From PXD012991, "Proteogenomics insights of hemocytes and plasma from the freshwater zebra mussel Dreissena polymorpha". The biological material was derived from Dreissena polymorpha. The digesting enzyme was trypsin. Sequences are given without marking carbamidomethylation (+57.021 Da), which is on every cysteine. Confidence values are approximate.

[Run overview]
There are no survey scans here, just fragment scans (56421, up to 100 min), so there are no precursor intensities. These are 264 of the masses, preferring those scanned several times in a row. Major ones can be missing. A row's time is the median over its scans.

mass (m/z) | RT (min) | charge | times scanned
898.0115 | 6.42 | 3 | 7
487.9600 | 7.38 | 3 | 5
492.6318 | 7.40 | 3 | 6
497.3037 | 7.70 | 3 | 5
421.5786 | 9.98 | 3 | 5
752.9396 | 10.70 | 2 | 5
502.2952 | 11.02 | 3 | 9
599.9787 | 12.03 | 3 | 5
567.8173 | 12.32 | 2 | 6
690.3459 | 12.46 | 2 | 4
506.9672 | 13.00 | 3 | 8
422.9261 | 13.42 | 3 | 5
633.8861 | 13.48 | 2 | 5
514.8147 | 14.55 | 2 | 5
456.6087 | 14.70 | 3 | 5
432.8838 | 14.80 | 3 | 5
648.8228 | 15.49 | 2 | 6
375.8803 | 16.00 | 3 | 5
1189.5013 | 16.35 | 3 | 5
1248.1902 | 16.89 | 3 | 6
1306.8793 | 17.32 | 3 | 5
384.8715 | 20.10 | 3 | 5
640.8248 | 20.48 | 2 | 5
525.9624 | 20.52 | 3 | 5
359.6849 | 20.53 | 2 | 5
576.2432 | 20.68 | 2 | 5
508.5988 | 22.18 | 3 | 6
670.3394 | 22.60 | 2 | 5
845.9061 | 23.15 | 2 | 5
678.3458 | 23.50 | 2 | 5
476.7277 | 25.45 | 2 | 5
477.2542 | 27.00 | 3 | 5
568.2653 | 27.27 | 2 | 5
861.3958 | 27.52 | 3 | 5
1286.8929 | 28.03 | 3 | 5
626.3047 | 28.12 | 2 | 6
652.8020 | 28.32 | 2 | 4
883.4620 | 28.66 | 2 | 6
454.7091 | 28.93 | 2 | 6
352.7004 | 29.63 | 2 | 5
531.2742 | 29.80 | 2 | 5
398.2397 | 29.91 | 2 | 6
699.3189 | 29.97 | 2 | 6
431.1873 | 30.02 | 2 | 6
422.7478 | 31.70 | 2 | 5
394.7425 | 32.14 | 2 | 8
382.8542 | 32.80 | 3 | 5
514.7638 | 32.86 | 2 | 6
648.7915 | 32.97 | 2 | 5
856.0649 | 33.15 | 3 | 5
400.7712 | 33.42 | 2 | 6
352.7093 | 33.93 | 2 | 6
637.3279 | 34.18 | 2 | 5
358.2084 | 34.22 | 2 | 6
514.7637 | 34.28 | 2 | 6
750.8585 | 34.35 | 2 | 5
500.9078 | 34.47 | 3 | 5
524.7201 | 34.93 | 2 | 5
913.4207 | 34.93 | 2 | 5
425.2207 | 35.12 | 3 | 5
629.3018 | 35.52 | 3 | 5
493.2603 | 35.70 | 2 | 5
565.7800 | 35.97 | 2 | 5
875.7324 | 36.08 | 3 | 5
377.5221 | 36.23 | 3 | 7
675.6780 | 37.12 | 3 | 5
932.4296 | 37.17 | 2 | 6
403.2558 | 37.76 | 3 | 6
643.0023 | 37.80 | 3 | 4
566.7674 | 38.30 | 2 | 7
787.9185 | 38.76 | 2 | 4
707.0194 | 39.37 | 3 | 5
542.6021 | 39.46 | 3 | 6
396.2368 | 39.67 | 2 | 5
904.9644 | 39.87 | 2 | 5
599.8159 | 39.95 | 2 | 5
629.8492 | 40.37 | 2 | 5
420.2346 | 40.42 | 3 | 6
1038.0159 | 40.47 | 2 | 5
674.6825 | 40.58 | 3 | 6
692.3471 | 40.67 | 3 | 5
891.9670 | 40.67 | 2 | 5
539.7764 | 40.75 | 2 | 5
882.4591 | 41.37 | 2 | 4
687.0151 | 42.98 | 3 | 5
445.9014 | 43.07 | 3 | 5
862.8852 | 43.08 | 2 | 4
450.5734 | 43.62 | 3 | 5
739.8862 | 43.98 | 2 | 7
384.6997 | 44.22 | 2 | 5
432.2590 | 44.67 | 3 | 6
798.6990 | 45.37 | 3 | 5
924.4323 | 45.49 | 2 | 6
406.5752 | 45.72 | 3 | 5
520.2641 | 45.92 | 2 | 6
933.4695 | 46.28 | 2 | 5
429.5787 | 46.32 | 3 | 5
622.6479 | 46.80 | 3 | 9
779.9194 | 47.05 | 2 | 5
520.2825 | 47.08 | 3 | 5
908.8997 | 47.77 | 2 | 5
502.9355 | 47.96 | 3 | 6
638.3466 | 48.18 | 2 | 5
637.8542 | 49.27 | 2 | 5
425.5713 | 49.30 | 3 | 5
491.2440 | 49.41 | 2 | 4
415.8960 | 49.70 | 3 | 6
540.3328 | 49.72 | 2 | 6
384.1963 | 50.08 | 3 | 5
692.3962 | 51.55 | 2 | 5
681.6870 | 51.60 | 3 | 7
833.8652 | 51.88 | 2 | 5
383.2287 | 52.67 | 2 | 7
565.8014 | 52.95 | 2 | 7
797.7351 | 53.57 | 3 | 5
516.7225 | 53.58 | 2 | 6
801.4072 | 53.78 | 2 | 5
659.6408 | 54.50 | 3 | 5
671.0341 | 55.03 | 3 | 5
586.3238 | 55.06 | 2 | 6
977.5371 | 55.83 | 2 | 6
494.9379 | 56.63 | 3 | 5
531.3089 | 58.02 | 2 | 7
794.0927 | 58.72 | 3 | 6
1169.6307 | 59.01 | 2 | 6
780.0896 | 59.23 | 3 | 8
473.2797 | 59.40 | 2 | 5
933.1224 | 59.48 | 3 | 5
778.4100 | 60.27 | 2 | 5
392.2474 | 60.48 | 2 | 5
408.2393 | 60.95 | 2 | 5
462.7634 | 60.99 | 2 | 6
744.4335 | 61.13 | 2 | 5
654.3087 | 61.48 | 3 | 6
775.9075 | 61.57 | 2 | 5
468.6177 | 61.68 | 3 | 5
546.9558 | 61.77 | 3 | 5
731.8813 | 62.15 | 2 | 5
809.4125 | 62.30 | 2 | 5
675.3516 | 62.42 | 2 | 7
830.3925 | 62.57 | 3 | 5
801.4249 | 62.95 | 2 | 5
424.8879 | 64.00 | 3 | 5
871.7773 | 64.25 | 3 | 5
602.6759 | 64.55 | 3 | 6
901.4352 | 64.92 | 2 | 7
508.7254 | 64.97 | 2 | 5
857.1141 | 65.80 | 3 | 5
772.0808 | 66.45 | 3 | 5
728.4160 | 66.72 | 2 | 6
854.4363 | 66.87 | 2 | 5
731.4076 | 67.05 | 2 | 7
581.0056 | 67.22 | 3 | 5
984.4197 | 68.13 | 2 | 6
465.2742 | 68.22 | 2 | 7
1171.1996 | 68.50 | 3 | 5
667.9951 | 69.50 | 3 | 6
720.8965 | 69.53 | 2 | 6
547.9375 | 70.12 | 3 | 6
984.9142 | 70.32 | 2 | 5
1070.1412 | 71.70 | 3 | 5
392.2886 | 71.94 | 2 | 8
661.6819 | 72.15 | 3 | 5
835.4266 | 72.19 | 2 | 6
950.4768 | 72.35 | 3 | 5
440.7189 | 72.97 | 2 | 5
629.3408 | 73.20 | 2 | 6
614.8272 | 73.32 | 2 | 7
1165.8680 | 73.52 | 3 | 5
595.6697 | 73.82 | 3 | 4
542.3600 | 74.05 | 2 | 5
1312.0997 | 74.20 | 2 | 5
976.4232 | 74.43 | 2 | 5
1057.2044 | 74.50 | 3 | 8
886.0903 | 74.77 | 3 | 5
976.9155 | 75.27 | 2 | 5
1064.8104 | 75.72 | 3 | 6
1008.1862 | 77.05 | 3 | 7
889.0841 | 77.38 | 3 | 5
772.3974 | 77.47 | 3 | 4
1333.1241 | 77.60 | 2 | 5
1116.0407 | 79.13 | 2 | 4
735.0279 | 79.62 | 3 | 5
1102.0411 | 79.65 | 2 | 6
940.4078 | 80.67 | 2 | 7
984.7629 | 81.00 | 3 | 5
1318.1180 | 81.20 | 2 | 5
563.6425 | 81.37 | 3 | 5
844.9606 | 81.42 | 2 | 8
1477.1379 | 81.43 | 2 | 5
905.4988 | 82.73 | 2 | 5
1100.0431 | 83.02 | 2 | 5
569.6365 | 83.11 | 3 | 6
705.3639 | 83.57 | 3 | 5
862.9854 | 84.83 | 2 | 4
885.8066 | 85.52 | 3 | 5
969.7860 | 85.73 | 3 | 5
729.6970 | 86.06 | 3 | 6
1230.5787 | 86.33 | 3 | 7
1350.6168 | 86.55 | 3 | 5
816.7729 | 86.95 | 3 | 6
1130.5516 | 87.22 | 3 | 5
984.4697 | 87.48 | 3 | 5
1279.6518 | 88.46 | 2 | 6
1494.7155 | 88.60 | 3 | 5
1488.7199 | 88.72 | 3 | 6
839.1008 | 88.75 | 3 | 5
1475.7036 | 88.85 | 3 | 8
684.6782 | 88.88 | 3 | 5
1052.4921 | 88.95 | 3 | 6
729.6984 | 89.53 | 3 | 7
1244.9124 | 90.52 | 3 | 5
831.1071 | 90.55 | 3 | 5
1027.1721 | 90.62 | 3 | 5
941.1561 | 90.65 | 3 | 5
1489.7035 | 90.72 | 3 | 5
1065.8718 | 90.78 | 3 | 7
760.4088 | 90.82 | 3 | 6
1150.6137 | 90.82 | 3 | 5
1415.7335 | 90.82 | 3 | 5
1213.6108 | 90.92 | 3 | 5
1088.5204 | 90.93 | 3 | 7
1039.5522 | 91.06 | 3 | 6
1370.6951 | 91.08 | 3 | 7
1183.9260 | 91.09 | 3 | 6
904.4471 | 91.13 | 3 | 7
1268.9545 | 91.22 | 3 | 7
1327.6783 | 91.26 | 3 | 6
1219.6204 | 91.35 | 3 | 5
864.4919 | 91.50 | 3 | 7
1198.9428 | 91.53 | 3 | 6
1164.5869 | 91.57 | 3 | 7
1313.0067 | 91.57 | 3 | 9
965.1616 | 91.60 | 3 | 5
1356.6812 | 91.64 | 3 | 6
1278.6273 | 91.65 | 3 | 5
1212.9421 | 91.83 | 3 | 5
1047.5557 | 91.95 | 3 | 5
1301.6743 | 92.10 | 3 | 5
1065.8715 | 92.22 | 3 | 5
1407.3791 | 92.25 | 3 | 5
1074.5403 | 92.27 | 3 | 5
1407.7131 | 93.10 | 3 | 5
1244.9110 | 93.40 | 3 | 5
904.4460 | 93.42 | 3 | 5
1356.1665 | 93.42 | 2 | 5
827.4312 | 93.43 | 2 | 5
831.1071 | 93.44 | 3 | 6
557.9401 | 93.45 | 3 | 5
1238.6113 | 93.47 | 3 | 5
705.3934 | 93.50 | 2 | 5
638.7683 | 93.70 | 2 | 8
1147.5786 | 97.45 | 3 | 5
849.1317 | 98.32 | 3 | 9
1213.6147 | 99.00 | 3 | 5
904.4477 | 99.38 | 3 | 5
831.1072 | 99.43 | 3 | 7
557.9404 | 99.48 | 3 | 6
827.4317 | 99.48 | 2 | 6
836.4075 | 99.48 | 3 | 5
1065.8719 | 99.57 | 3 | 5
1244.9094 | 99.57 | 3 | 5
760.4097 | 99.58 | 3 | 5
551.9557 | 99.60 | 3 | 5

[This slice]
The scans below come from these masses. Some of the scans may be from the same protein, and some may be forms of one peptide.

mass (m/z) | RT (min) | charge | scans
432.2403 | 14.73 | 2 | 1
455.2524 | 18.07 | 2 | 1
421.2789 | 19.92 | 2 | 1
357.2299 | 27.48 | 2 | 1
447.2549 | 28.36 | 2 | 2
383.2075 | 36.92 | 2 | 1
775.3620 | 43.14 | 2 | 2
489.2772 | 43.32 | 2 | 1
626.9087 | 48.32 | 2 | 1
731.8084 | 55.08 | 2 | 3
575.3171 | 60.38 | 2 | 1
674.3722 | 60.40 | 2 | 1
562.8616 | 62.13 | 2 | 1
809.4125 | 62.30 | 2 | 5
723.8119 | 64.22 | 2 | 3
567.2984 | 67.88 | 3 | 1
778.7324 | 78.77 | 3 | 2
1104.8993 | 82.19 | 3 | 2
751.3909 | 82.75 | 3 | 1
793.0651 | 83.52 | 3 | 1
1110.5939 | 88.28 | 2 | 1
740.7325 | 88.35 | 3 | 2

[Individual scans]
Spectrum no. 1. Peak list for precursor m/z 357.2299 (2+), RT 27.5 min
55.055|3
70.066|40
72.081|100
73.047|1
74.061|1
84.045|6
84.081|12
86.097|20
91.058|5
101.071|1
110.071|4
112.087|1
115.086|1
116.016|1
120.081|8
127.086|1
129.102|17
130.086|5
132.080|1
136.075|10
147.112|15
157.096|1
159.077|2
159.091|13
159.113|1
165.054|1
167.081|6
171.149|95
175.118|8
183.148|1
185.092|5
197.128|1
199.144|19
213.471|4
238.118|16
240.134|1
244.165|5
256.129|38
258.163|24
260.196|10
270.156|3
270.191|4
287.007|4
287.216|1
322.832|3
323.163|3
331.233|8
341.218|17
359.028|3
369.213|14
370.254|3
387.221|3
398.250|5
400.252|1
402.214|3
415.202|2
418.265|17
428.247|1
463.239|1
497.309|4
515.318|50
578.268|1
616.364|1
Assignments:
147.11 y1+ +K
260.20 y2+ +L
331.23 y3+ +A
418.27 y4+ +S
515.32 y5+ +P
258.16 y5++
199.14 b2+ +VV
129.10 y1-H2O+
130.09 y1-NH3+
400.25 y4-H2O+
497.31 y5-H2O+
171.15 a2+
157.10 PS-CO internal
159.08 SA internal
167.08 PS-H2O internal
185.09 PS internal
197.13 VP internal
238.12 PSA-H2O internal
256.13 PSA internal
369.21 PSAL internal
70.07 imm(P)
72.08 imm(V)
84.08 imm(K-NH3)
86.10 imm(L/I)
Hits: {"VVPSALK": 0.85}

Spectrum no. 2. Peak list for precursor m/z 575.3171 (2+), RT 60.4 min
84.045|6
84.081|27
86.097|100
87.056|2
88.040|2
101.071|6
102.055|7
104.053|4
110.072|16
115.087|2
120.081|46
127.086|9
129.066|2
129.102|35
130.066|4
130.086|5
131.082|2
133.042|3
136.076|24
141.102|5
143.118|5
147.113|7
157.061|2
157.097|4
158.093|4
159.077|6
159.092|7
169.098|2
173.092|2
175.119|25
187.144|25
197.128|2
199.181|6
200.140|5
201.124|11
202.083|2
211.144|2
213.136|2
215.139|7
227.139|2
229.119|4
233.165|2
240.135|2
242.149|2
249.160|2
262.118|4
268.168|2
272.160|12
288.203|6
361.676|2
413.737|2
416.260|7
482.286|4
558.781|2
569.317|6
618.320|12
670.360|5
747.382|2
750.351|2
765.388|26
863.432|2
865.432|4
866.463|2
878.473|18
Assignments:
175.12 y1+ +R
416.26 y3+ +IQ
618.32 y5+ +SD
765.39 y6+ +F
878.47 y7+ +I
159.08 b2+ +TG
272.16 b3+ +I
158.09 y1-NH3+
747.38 y6-H2O+
131.08 a2+
201.12 DI-CO internal
229.12 DI internal
242.15 IQ internal
84.05 imm(Q-NH3)
86.10 imm(L/I)
88.04 imm(D)
101.07 imm(Q)
120.08 imm(F)
Hits: {"TGIIFSDIQR": 0.99}

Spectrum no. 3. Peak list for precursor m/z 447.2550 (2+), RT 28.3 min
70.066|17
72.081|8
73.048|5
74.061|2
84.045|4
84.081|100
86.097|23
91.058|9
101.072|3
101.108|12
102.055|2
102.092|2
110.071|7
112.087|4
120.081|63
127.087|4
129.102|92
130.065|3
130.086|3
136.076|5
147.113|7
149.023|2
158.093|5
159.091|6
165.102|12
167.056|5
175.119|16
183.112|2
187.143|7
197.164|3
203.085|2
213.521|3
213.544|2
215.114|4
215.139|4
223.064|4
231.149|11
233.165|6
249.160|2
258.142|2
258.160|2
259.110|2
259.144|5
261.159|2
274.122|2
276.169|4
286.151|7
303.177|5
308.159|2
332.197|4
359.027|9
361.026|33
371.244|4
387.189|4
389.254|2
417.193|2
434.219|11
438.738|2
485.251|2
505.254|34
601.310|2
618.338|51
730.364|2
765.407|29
Assignments:
175.12 y1+ +R
303.18 y3+ +AG
434.22 y4+ +M
505.25 y5+ +A
618.34 y6+ +I
765.41 y7+ +F
276.17 b2+ +KF
389.25 b3+ +I
158.09 y1-NH3+
215.11 y2-NH3+
286.15 y3-NH3+
417.19 y4-NH3+
601.31 y6-NH3+
258.16 b2-H2O+
259.14 b2-NH3+
371.24 b3-H2O+
101.11 a1+
438.74 precursor-NH3++
203.09 AM internal
233.17 FI-CO internal
261.16 FI internal
274.12 AMA internal
332.20 FIA internal
84.08 imm(K-NH3)
86.10 imm(L/I)
112.09 imm(R-NH3)
120.08 imm(F)
Hits: {"KFIAMAGR": 0.99}

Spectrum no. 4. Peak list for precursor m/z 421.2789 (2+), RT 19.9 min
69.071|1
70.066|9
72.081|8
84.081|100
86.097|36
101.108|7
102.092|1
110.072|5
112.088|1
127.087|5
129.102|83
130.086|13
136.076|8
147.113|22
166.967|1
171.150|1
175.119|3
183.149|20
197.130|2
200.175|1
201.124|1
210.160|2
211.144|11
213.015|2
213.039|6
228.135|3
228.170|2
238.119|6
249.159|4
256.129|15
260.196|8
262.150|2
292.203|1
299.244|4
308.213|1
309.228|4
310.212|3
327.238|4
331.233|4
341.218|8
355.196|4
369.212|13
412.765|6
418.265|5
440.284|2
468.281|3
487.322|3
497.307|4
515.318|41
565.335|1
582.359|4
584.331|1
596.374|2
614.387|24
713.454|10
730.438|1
Compared with scan 1, the neutral mass is about 128.10 Da heavier. Shared peaks include scan 1's y1+, y2+, y3+, y4+ and y5+. Moved by the same mass: scan 1's b2+ to 327.24 (b3+ here).
Assignments:
147.11 y1+ +K
260.20 y2+ +L
331.23 y3+ +A
418.27 y4+ +S
515.32 y5+ +P
614.39 y6+ +V
713.45 y7+ +V
228.17 b2+ +KV
327.24 b3+ +V
582.36 b6+ +PSA
129.10 y1-H2O+
130.09 y1-NH3+
201.12 y4-NH3++
497.31 y5-H2O+
249.16 y5-H2O++
596.37 y6-H2O+
210.16 b2-H2O+
211.14 b2-NH3+
309.23 b3-H2O+
310.21 b3-NH3+
565.34 b6-NH3+
101.11 a1+
200.18 a2+
299.24 a3+
412.77 precursor-NH3++
197.13 VP internal
238.12 PSA-H2O internal
256.13 PSA internal
355.20 VPSA internal
369.21 PSAL internal
70.07 imm(P)
72.08 imm(V)
84.08 imm(K-NH3)
86.10 imm(L/I)
Hits: {"KVVPSALK": 0.99}

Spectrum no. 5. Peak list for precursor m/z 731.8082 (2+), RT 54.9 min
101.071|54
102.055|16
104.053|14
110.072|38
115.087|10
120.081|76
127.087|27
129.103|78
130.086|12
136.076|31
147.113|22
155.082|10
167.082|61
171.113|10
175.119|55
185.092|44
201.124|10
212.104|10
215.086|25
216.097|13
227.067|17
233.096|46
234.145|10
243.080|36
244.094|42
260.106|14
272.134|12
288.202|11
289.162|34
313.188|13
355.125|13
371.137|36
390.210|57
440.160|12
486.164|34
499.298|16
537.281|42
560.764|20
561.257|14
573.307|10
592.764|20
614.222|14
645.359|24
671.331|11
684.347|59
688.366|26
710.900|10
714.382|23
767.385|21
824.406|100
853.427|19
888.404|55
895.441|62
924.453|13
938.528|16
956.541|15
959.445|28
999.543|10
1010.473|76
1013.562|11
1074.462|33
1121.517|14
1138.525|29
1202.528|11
Assignments:
175.12 y1+ +R
289.16 y2+ +N
390.21 y3+ +T
537.28 y4+ +F
684.35 y5+ +F
888.40 y7+ +GM(ox)
959.45 y8+ +A
1074.46 y9+ +D
1202.53 y10+ +Q
272.13 y2-NH3+
767.39 y6-CH4SO+
824.41 y7-CH4SO+
895.44 y8-CH4SO+
1010.47 y9-CH4SO+
1138.53 y10-CH4SO+
592.76 y10-H2O++
243.08 b2-H2O+
371.14 b3-H2O+
486.16 b4-H2O+
614.22 b6-H2O+
102.06 a1+
233.10 a2+
244.09 DAG internal
101.07 imm(Q)
104.05 imm(M)
120.08 imm(F)
Hits: {"EMQDAGM(ox)FFTNR": 0.99}

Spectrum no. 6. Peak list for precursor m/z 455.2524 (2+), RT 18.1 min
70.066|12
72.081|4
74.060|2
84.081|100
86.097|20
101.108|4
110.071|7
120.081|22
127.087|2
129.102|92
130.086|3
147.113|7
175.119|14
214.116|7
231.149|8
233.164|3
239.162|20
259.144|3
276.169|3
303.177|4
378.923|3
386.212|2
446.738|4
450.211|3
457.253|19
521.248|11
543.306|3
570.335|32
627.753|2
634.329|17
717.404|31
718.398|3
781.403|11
Compared with scan 3, this peptide measures about 15.99 Da heavier. Shared peaks include scan 3's b2+, y1+ and y3+. Shifted by that mass: that scan's y4+ to 450.21, y5+ to 521.25, y6+ to 634.33, y7+ to 781.40.
Assignments:
175.12 y1+ +R
303.18 y3+ +AG
450.21 y4+ +M(ox)
521.25 y5+ +A
634.33 y6+ +I
781.40 y7+ +F
276.17 b2+ +KF
386.21 y4-CH4SO+
457.25 y5-CH4SO+
570.34 y6-CH4SO+
717.40 y7-CH4SO+
259.14 b2-NH3+
101.11 a1+
446.74 precursor-NH3++
84.08 imm(K-NH3)
86.10 imm(L/I)
120.08 imm(F)
Hits: {"KFIAM(ox)AGR": 0.99}

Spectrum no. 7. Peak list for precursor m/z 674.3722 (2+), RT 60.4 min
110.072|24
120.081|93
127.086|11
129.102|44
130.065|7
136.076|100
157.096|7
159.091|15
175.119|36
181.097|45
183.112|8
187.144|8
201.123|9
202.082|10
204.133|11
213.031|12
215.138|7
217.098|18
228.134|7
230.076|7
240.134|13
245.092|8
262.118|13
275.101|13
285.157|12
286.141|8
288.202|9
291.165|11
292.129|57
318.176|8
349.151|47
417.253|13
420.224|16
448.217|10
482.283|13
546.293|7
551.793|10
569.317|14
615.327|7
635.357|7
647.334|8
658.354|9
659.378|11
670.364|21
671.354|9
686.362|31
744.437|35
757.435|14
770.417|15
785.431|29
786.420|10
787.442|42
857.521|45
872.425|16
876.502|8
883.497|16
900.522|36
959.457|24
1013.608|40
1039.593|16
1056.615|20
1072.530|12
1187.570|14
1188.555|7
Assignments:
175.12 y1+ +R
417.25 y3+ +AK(carb)
546.29 y4+ +E
659.38 y5+ +L
787.44 y7+ +GA
900.52 y8+ +I
1056.62 y10+ +GV
292.13 b2+ +YQ
349.15 b3+ +G
448.22 b4+ +V
770.42 y7-NH3+
883.50 y8-NH3+
1039.59 y10-NH3+
275.10 b2-NH3+
671.35 b7-H2O+
785.43 b8-NH3+
420.22 a4+
285.16 QGV internal
136.08 imm(Y)
Hits: {"YQGVIGALEAK(carb)R": 0.90}

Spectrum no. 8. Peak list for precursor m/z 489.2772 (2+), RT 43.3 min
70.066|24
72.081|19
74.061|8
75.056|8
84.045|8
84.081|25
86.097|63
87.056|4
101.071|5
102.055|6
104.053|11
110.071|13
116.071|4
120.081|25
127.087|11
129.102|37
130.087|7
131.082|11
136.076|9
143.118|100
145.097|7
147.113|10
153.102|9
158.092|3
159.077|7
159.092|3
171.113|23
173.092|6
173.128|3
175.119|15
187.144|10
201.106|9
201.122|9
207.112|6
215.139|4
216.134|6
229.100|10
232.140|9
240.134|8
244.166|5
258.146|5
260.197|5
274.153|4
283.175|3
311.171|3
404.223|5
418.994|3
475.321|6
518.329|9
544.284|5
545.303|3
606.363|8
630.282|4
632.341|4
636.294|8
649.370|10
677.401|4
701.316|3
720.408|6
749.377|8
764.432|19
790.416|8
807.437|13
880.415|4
Assignments:
147.11 y1+ +K
260.20 y2+ +L
518.33 y4+ +SK(carb)
649.37 y5+ +M
720.41 y6+ +A
807.44 y7+ +S
404.22 y7++
171.11 b2+ +GI
258.15 b3+ +S
129.10 y1-H2O+
130.09 y1-NH3+
632.34 y5-NH3+
790.42 y7-NH3+
153.10 b2-H2O+
240.13 b3-H2O+
311.17 b4-H2O+
143.12 a2+
131.08 SA-CO internal
159.08 SA internal
173.13 IS-CO internal
201.12 IS internal
84.08 imm(K-NH3)
86.10 imm(L/I)
104.05 imm(M)
Hits: {"GISAMSK(carb)LK": 0.85}

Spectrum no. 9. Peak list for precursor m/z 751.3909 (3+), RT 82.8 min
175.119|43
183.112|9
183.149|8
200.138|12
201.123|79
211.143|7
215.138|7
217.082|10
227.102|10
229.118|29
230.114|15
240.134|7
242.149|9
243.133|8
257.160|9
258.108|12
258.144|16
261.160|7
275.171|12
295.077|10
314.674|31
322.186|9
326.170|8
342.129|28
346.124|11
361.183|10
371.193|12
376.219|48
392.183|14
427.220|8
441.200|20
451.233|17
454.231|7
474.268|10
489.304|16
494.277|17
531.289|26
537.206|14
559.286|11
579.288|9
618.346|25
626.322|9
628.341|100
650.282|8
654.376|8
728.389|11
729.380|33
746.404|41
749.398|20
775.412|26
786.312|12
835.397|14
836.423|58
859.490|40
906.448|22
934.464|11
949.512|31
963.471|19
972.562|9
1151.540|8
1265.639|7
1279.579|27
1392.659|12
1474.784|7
Assignments:
175.12 y1+ +R
322.19 y2+ +F
451.23 y3+ +E
579.29 y4+ +Q
749.40 y6+ +GI
836.42 y7+ +S
949.51 y8+ +I
1474.78 y13+
295.08 b2+ +M(ox)M(ox)
537.21 b4+ +EL
650.28 b5+ +L
729.38 y13-NH3++
240.13 ISG-H2O internal
258.14 ISG internal
371.19 IQE internal
427.22 PLSE internal
Hits: {"M(ox)M(ox)ELLKPLSEVISGIQEFR": 0.98}
Further peaks fit a co-eluting peptide: AKFFPEDVSEELIQEITQK, charge 3, m/z 751.06; its peaks: b2+ 200.14, y2+ 275.17, y3+ 376.22, y4+ 489.30, b4+ 494.28, y5+ 618.35, y6+ 746.40, b7+ 835.40, y7+ 859.49, b8+ 934.46, b11+ 1279.58, b12+ 1392.66

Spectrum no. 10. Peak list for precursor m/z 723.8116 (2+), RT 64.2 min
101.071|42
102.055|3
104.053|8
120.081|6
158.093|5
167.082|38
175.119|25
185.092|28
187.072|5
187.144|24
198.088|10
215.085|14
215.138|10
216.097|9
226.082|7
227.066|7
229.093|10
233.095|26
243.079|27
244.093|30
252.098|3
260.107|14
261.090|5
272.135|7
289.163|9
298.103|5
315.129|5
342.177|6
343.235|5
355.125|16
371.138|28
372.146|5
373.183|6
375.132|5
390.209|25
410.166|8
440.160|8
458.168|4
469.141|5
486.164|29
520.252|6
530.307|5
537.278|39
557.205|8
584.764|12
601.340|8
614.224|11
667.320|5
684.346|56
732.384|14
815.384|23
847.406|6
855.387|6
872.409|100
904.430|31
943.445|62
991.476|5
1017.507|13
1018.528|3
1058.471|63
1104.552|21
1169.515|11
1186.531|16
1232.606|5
Against scan 5, this peptide measures about 15.99 Da lighter. The peaks in common include scan 5's y1+, y2+, y3+, y4+ and y5+. Shifted by that mass: that scan's y7+ to 872.41, y8+ to 943.45, y9+ to 1058.47, y10+ to 1186.53.
Assignments:
175.12 y1+ +R
289.16 y2+ +N
390.21 y3+ +T
537.28 y4+ +F
684.35 y5+ +F
815.38 y6+ +M
872.41 y7+ +G
943.45 y8+ +A
1058.47 y9+ +D
1186.53 y10+ +Q
261.09 b2+ +EM
158.09 y1-NH3+
272.14 y2-NH3+
373.18 y3-NH3+
520.25 y4-NH3+
667.32 y5-NH3+
855.39 y7-NH3+
584.76 y10-H2O++
243.08 b2-H2O+
371.14 b3-H2O+
486.16 b4-H2O+
557.21 b5-H2O+
614.22 b6-H2O+
102.06 a1+
233.10 a2+
187.07 DA internal
198.09 TN-H2O internal
216.10 TN internal
244.09 QD internal
260.11 MQ internal
315.13 QDA internal
375.13 MQD internal
101.07 imm(Q)
104.05 imm(M)
120.08 imm(F)
Hits: {"EMQDAGMFFTNR": 0.99}

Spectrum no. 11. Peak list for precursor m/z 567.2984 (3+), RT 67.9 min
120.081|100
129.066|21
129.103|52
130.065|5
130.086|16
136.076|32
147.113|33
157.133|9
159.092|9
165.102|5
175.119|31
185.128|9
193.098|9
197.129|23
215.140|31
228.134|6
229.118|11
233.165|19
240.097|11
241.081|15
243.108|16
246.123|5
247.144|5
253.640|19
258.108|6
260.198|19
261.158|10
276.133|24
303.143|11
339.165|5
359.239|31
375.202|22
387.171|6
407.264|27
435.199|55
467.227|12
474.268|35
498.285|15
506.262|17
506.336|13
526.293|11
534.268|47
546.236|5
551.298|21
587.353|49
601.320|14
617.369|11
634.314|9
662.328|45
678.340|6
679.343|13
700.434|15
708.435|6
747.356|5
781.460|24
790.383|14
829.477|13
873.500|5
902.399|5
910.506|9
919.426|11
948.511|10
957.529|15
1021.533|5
Assignments:
147.11 y1+ +K
260.20 y2+ +L
407.26 y3+ +F
506.34 y4+ +V
781.46 y6+ +FQ
910.51 y7+ +E
435.20 b3+ +YRD
534.27 b4+ +V
662.33 b5+ +Q
790.38 b6+ +Q
919.43 b7+ +E
129.10 y1-H2O+
130.09 y1-NH3+
617.37 y5-NH3+
1021.53 y8-NH3+
303.14 b2-NH3+
902.40 b7-NH3+
228.13 VQ internal
233.17 FL-CO internal
240.10 QE-H2O internal
247.14 VF internal
258.11 QE internal
261.16 FL internal
276.13 FQ internal
375.20 FQV internal
120.08 imm(F)
136.08 imm(Y)
Hits: {"YRDVQQEFQVFLK": 0.99}
Further peaks fit a co-eluting peptide: EINQMKQEILDAIR, charge 3, m/z 567.64; its peaks: y1+ 175.12, y3+ 359.24, y4+ 474.27, y5+ 587.35, y6+ 700.43, y7+ 829.48

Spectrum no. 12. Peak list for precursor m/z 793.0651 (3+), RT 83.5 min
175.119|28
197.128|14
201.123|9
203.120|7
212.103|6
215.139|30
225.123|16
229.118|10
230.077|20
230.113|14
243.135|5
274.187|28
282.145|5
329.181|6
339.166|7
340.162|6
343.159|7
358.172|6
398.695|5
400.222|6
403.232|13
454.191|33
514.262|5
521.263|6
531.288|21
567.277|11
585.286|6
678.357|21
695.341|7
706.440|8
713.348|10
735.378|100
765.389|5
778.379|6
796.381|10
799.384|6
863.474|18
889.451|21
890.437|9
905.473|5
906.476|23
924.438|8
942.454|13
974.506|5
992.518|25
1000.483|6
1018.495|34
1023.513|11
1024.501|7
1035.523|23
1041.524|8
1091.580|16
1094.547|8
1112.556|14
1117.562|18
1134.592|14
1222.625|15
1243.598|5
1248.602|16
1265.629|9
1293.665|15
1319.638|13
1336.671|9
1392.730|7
Assignments:
175.12 y1+ +R
274.19 y2+ +V
403.23 y3+ +E
531.29 y4+ +Q
678.36 y5+ +F
735.38 y6+ +G
906.48 y7+ +K(carb)
1035.52 y8+ +E
1134.59 y9+ +V
1265.63 y10+ +M
1336.67 y11+ +A
243.14 b2+ +EL
585.29 b6+
713.35 b7+ +Q
942.45 b9+ +TQ
1041.52 b10+ +V
1112.56 b11+ +A
1243.60 b12+ +M
514.26 y4-NH3+
889.45 y7-NH3+
1018.50 y8-NH3+
1117.56 y9-NH3+
1248.60 y10-NH3+
1319.64 y11-NH3+
225.12 b2-H2O+
282.15 b3-H2O+
339.17 b4-H2O+
454.19 b5-H2O+
567.28 b6-H2O+
695.34 b7-H2O+
796.38 b8-H2O+
924.44 b9-H2O+
1023.51 b10-H2O+
1024.50 b10-NH3+
1094.55 b11-H2O+
215.14 a2+
201.12 DL-CO internal
212.10 QT-H2O internal
229.12 DL internal
230.08 GGD internal
230.11 QT internal
329.18 TQV internal
340.16 QTQ-H2O internal
343.16 LGGD internal
358.17 QTQ internal
400.22 VEK(carb) internal
Hits: {"ELGGDLQTQVAMVEK(carb)GFQEVR": 0.90}

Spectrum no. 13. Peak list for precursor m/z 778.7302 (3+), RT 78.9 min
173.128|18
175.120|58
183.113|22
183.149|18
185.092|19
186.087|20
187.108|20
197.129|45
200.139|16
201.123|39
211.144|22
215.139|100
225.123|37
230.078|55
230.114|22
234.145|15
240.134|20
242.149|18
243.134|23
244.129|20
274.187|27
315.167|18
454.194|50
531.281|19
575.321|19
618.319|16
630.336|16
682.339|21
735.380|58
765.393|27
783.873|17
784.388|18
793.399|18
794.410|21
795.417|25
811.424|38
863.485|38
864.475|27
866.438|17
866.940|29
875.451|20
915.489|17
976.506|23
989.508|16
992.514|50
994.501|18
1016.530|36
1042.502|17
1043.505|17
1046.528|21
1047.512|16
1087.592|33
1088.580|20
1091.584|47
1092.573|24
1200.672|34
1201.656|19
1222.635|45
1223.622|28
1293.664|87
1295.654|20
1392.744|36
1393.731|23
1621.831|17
Relative to scan 12, this peptide measures about 43.00 Da lighter. Recurring here: that scan's b2+, y1+, y2+ and y6+. Shifted by that mass: scan 12's y7+ to 863.49, y8+ to 992.51, y9+ to 1091.58, y10+ to 1222.64, y11+ to 1293.66.
Assignments:
175.12 y1+ +R
274.19 y2+ +V
735.38 y6+
863.49 y7+ +K
992.51 y8+ +E
1091.58 y9+ +V
1222.64 y10+ +M
1293.66 y11+ +A
1392.74 y12+ +V
1621.83 y14+ +TQ
811.42 y14++
875.45 y15++ +Q
989.51 y17++ +DL
1046.53 y19++ +GG
243.13 b2+ +EL
866.44 y15-H2O++
866.94 y15-NH3++
225.12 b2-H2O+
454.19 b5-H2O+
215.14 a2+
230.08 GGD internal
230.11 QT internal
242.15 LQ internal
315.17 EKG internal
Hits: {"ELGGDLQTQVAMVEKGFQEVR": 0.99}

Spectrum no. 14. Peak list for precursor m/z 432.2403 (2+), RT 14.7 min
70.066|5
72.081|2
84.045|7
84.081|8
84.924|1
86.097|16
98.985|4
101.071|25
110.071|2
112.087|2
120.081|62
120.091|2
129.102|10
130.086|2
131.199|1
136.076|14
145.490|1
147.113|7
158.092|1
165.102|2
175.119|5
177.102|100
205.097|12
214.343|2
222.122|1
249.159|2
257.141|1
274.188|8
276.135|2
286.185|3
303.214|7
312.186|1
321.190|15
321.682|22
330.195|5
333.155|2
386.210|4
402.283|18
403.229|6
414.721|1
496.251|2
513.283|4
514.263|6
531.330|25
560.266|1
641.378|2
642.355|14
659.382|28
Assignments:
147.11 y1+ +K
303.21 y2+ +R
402.28 y3+ +V
531.33 y4+ +E
659.38 y5+ +Q
330.20 y5++
205.10 b2+ +GF
333.16 b3+ +Q
129.10 y1-H2O+
130.09 y1-NH3+
286.19 y2-NH3+
641.38 y5-H2O+
642.36 y5-NH3+
321.19 y5-H2O++
321.68 y5-NH3++
177.10 a2+
276.14 FQ internal
72.08 imm(V)
84.05 imm(E-H2O)
84.08 imm(K-NH3)
101.07 imm(Q)
112.09 imm(R-NH3)
120.08 imm(F)
Hits: {"GFQEVRK": 0.85}

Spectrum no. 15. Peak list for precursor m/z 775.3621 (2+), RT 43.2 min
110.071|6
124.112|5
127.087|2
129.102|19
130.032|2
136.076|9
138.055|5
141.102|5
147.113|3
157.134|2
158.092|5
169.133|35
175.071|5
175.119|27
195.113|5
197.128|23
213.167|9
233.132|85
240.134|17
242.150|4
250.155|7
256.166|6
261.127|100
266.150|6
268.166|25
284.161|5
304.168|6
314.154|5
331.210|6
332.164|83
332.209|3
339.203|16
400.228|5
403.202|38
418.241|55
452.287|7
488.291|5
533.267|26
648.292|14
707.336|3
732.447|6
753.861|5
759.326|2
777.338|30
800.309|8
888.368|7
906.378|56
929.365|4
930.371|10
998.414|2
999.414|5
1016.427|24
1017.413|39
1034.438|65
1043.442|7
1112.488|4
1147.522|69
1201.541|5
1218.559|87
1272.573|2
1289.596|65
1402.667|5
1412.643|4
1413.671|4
Assignments: no ion series assigned
Hits: no peptide assigned

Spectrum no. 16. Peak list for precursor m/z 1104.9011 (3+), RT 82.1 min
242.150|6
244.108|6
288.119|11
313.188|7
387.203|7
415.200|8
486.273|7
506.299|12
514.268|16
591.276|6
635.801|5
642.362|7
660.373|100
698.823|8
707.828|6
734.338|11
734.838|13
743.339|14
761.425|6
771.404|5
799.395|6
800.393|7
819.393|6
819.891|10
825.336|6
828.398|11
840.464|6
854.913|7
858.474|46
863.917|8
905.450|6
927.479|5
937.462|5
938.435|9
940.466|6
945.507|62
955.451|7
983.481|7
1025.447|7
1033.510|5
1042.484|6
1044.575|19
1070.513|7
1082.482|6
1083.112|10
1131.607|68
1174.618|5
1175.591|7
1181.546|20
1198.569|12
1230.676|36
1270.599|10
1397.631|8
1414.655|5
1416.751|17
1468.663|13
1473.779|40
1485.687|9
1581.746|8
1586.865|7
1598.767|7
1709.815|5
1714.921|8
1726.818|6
Assignments:
506.30 y4+
660.37 y6+ +PG
761.43 y7+ +T
858.47 y8+ +P
945.51 y9+ +S
1044.58 y10+ +V
1131.61 y11+ +S
1230.68 y12+ +V
1416.75 y13+ +W
1473.78 y14+ +G
1586.87 y15+ +L
1714.92 y17+ +GA
955.45 b8+
1042.48 b9+ +S
1198.57 b11+ +GV
1414.66 b13+ +SE
707.83 b13++
1485.69 b14+ +A
743.34 b14++
1598.77 b15+ +I
828.40 b16++ +G
1726.82 b17+ +A
863.92 b17++
840.46 y8-H2O+
825.34 b7-NH3+
1025.45 b9-NH3+
1082.48 b10-NH3+
1181.55 b11-NH3+
591.28 b11-NH3++
1397.63 b13-NH3+
698.82 b13-H2O++
1468.66 b14-NH3+
734.34 b14-H2O++
734.84 b14-NH3++
1581.75 b15-NH3+
819.39 b16-H2O++
819.89 b16-NH3++
1709.82 b17-NH3+
854.91 b17-H2O++
1175.59 b23-H2O++
242.15 AIG internal
244.11 GW internal
288.12 SEA internal
313.19 AIGA internal
415.20 PGPY internal
514.27 PGPYV internal
Hits: {"QSPMFNHLSGVSEAIGALGWVSVSPTPGPYVK": 0.99}

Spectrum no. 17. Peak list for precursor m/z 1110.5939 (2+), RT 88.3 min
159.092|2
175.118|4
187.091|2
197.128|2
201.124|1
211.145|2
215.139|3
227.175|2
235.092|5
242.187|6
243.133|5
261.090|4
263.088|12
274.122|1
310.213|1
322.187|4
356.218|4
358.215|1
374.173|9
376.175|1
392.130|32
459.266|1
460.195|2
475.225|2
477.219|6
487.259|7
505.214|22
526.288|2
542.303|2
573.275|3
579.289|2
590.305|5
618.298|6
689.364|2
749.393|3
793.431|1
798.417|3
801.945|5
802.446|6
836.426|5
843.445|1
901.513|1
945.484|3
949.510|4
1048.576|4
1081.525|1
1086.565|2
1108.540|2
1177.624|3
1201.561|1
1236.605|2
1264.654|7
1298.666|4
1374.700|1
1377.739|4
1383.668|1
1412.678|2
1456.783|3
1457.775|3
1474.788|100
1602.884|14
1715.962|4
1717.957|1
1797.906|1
Relative to scan 9, this peptide measures about 31.98 Da lighter. The peaks in common include that scan's y1+, y2+, y4+, y6+, y7+, y8+ and y13+. Shifted by that mass: that scan's b5+ to 618.30.
Assignments:
175.12 y1+ +R
322.19 y2+ +F
579.29 y4+ +QE
749.39 y6+ +GI
836.43 y7+ +S
949.51 y8+ +I
1048.58 y9+ +V
1177.62 y10+ +E
1264.65 y11+ +S
1377.74 y12+ +L
689.36 y12++
1474.79 y13+ +P
1602.88 y14+ +K
801.95 y14++
1715.96 y15+ +L
263.09 b2+ +MM
392.13 b3+ +E
505.21 b4+ +L
618.30 b5+ +L
843.45 b7+ +KP
1456.78 y13-H2O+
1457.78 y13-NH3+
793.43 y14-NH3++
235.09 a2+
477.22 a4+
590.31 a5+
201.12 LS internal
211.15 PL internal
215.14 EL-CO internal
227.18 LL internal
242.19 LK internal
243.13 EL internal
261.09 ME internal
356.22 ELL internal
374.17 MEL internal
487.26 MELL internal
526.29 PLSEV internal
802.45 y14++ iso1
Hits: {"MMELLKPLSEVISGIQEFR": 0.99}

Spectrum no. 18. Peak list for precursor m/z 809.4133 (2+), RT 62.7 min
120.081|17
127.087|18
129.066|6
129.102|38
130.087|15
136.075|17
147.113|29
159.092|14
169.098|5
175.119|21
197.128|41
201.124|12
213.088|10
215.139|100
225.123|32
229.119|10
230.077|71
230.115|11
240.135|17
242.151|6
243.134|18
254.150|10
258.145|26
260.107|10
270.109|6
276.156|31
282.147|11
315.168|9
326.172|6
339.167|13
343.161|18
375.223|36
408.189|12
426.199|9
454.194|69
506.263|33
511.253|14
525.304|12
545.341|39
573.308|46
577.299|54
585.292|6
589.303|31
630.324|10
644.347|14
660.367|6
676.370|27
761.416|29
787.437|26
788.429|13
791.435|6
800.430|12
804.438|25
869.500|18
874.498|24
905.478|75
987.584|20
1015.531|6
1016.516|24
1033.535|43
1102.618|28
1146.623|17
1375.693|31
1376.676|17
Against scan 13, the neutral mass is about 716.36 Da lighter. Recurring here: that scan's b2+. Moved by the same mass: that scan's y8+ to 276.16 (y2+ here), y9+ to 375.22 (y3+ here), y11+ to 577.30 (y5+ here), y14+ to 905.48 (y8+ here).
Assignments:
147.11 y1+ +K
276.16 y2+ +E
375.22 y3+ +V
506.26 y4+ +M
577.30 y5+ +A
676.37 y6+ +V
804.44 y7+ +Q
905.48 y8+ +T
1033.54 y9+ +Q
1146.62 y10+ +L
1375.69 y13+ +GGD
243.13 b2+ +EL
585.29 b6+
129.10 y1-H2O+
130.09 y1-NH3+
258.15 y2-H2O+
1015.53 y9-H2O+
1016.52 y9-NH3+
225.12 b2-H2O+
282.15 b3-H2O+
339.17 b4-H2O+
454.19 b5-H2O+
215.14 a2+
201.12 DL-CO internal
229.12 DL internal
230.08 GGD internal
230.12 QT internal
242.15 LQ internal
343.16 LGGD internal
Hits: {"ELGGDLQTQVAMVEK": 0.99}

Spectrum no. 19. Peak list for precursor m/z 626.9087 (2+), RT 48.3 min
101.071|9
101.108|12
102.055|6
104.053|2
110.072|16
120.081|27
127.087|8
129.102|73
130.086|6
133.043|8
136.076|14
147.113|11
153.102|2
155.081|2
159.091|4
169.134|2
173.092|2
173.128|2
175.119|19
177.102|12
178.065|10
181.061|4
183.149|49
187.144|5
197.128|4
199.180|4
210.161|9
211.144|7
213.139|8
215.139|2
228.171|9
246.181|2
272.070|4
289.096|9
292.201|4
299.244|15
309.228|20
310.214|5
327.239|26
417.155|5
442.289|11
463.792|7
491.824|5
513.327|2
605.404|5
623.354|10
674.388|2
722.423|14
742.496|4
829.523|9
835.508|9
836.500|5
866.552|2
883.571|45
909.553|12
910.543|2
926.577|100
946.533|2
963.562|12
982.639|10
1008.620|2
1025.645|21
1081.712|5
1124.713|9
Relative to scan 4, this peptide measures about 411.26 Da heavier. Recurring here: scan 4's b2+ and b3+. Shifted by that mass: that scan's y3+ to 742.50 (y6+ here), y4+ to 829.52 (y7+ here), y5+ to 926.58 (y8+ here), y6+ to 1025.65 (y9+ here), y7+ to 1124.71 (y10+ here).
Assignments:
175.12 y1+ +R
742.50 y6+
829.52 y7+ +S
926.58 y8+ +P
463.79 y8++
1025.65 y9+ +V
513.33 y9++
1124.71 y10+ +V
228.17 b2+ +KV
327.24 b3+ +V
866.55 b8+
909.55 y8-NH3+
1008.62 y9-NH3+
210.16 b2-H2O+
211.14 b2-NH3+
309.23 b3-H2O+
310.21 b3-NH3+
101.11 a1+
299.24 a3+
Hits: {"KVVPSALK(carb)VLR": 0.85}

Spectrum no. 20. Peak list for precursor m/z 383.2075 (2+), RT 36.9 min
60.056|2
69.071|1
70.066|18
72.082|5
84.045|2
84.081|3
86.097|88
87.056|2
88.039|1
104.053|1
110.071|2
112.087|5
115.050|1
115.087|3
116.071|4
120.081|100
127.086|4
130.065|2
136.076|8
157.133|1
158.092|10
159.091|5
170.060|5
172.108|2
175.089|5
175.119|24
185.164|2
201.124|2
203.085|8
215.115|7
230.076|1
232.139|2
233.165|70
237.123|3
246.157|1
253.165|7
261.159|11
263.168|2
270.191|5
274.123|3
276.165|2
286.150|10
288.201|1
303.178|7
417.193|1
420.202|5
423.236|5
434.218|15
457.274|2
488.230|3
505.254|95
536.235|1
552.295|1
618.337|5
Relative to scan 3, this peptide measures about 128.10 Da lighter. Recurring here: scan 3's y1+, y3+, y4+, y5+ and y6+. Shifted by that mass: scan 3's b3+ to 261.16 (b2+ here).
Assignments:
175.12 y1+ +R
232.14 y2+ +G
303.18 y3+ +A
434.22 y4+ +M
505.25 y5+ +A
618.34 y6+ +I
261.16 b2+ +FI
158.09 y1-NH3+
215.12 y2-NH3+
286.15 y3-NH3+
417.19 y4-NH3+
488.23 y5-NH3+
233.17 a2+
175.09 AM-CO internal
203.09 AM internal
274.12 AMA internal
86.10 imm(L/I)
104.05 imm(M)
112.09 imm(R-NH3)
120.08 imm(F)
Hits: {"FIAMAGR": 0.99}

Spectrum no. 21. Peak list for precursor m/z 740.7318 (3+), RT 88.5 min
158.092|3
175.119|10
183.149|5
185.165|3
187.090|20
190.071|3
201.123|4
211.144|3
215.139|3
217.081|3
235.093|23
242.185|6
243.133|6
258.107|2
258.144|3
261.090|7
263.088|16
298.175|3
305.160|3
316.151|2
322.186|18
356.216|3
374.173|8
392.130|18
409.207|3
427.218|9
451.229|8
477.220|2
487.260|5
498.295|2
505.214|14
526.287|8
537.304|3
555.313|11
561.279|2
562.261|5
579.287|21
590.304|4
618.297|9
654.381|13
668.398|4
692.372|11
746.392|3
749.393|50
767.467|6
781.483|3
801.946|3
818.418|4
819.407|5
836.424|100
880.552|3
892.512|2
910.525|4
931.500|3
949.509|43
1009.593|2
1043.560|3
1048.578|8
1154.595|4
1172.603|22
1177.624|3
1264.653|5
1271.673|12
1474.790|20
The same neutral mass as scan 17, in a different charge state and at about the same time. Recurring here: that scan's y6+, y7+, y8+, y9+, y10+, y11+, y13+ and y14++.
Assignments:
175.12 y1+ +R
322.19 y2+ +F
451.23 y3+ +E
579.29 y4+ +Q
692.37 y5+ +I
749.39 y6+ +G
836.42 y7+ +S
949.51 y8+ +I
1048.58 y9+ +V
1177.62 y10+ +E
1264.65 y11+ +S
1474.79 y13+ +PL
801.95 y14++ +K
263.09 b2+ +MM
392.13 b3+ +E
505.21 b4+ +L
618.30 b5+ +L
746.39 b6+ +K
1043.56 b9+ +PLS
1172.60 b10+ +E
1271.67 b11+ +V
158.09 y1-NH3+
305.16 y2-NH3+
561.28 y4-H2O+
562.26 y4-NH3+
818.42 y7-H2O+
931.50 y8-H2O+
1154.60 b10-H2O+
235.09 a2+
477.22 a4+
590.30 a5+
183.15 PL-CO internal
201.12 LS internal
211.14 PL internal
215.14 EL-CO internal
217.08 SE internal
242.19 LK internal
243.13 EL internal
258.11 QE internal
258.14 ISG internal
261.09 ME internal
298.18 PLS internal
316.15 SEV internal
356.22 ELL internal
374.17 MEL internal
427.22 PLSE internal
487.26 MELL internal
526.29 PLSEV internal
Hits: {"MMELLKPLSEVISGIQEFR": 0.99}

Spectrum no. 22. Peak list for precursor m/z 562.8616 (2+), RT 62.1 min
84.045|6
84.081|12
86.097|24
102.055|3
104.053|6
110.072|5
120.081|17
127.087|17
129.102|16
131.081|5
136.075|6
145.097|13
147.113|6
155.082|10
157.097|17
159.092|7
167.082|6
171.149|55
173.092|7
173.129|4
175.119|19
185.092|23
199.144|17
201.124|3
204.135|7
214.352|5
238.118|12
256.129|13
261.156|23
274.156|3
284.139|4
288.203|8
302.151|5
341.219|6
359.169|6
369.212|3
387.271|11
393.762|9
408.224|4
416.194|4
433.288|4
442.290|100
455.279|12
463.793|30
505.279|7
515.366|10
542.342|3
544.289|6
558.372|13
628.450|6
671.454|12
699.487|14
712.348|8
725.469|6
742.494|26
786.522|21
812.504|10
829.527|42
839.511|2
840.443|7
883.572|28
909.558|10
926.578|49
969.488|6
Against scan 19, this peptide measures about 128.09 Da lighter. Shared peaks include scan 19's y1+, y6+, y7+, y8+ and y8++. Shifted by that mass: that scan's b3+ to 199.14 (b2+ here).
Assignments:
175.12 y1+ +R
288.20 y2+ +L
387.27 y3+ +V
558.37 y4+ +K(carb)
671.45 y5+ +L
742.49 y6+ +A
829.53 y7+ +S
926.58 y8+ +P
463.79 y8++
199.14 b2+ +VV
725.47 y6-NH3+
812.50 y7-NH3+
909.56 y8-NH3+
455.28 y8-NH3++
171.15 a2+
157.10 PS-CO internal
167.08 PS-H2O internal
185.09 PS internal
238.12 PSA-H2O internal
256.13 PSA internal
369.21 PSAL internal
86.10 imm(L/I)
Hits: {"VVPSALK(carb)VLR": 0.85}

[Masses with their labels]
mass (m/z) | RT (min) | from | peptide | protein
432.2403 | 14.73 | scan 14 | GFQEVRK | CAP N-terminal domain-containing protein (A0A9D3Z251)
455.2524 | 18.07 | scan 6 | KFIAM(ox)AGR | CAP N-terminal domain-containing protein (A0A9D3Z251)
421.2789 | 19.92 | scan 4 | KVVPSALK | Large ribosomal subunit protein uL13 (A0A9D4CH97)
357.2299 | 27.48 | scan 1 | VVPSALK | Large ribosomal subunit protein uL13 (A0A9D4CH97)
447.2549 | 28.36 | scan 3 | KFIAMAGR | CAP N-terminal domain-containing protein (A0A9D3Z251)
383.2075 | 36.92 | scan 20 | FIAMAGR | CAP N-terminal domain-containing protein (A0A9D3Z251)
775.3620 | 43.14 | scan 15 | unknown | -
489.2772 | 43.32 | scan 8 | GISAMSK(carb)LK | Large ribosomal subunit protein uL13 (A0A9D4CH97)
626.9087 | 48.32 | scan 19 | KVVPSALK(carb)VLR | Large ribosomal subunit protein uL13 (A0A9D4CH97)
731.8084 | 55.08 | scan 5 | EMQDAGM(ox)FFTNR | CAP N-terminal domain-containing protein (A0A9D3Z251)
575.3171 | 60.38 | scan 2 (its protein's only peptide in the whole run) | TGIIFSDIQR | Piezo-type mechanosensitive ion channel component (A0A9D4DY65) (rests on one peptide)
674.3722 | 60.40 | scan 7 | YQGVIGALEAK(carb)R | Large ribosomal subunit protein uL13 (A0A9D4CH97)
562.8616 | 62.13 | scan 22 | VVPSALK(carb)VLR | Large ribosomal subunit protein uL13 (A0A9D4CH97)
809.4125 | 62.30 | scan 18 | ELGGDLQTQVAMVEK | CAP N-terminal domain-containing protein (A0A9D3Z251)
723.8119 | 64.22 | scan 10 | EMQDAGMFFTNR | CAP N-terminal domain-containing protein (A0A9D3Z251)
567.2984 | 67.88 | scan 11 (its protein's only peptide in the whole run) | YRDVQQEFQVFLK | Uncharacterized protein (A0A9D4N5X2) (rests on one peptide)
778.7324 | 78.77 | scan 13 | ELGGDLQTQVAMVEKGFQEVR | CAP N-terminal domain-containing protein (A0A9D3Z251)
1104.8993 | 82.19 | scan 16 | QSPMFNHLSGVSEAIGALGWVSVSPTPGPYVK | CAP N-terminal domain-containing protein (A0A9D3Z251)
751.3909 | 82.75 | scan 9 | M(ox)M(ox)ELLKPLSEVISGIQEFR | CAP N-terminal domain-containing protein (A0A9D3Z251)
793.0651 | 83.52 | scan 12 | ELGGDLQTQVAMVEK(carb)GFQEVR | CAP N-terminal domain-containing protein (A0A9D3Z251)
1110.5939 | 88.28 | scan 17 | MMELLKPLSEVISGIQEFR | CAP N-terminal domain-containing protein (A0A9D3Z251)
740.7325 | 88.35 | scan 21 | MMELLKPLSEVISGIQEFR | CAP N-terminal domain-containing protein (A0A9D3Z251)

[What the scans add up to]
- Scans 1, 4, 7, 8, 19 and 22: 6 peptides of Large ribosomal subunit protein uL13 (DPMN_051088, A0A9D4CH97). These scans cover residues 96-104, 119-129 and 150-161 of its 203 residues.
- Scans 3, 5, 6, 9, 10, 12, 13, 14, 16, 17, 18, 20 and 21: 8 peptides of CAP N-terminal domain-containing protein (DPMN_070863, A0A9D3Z251). These scans cover residues 230-258, 267-285 and 290-333 of its 519 residues.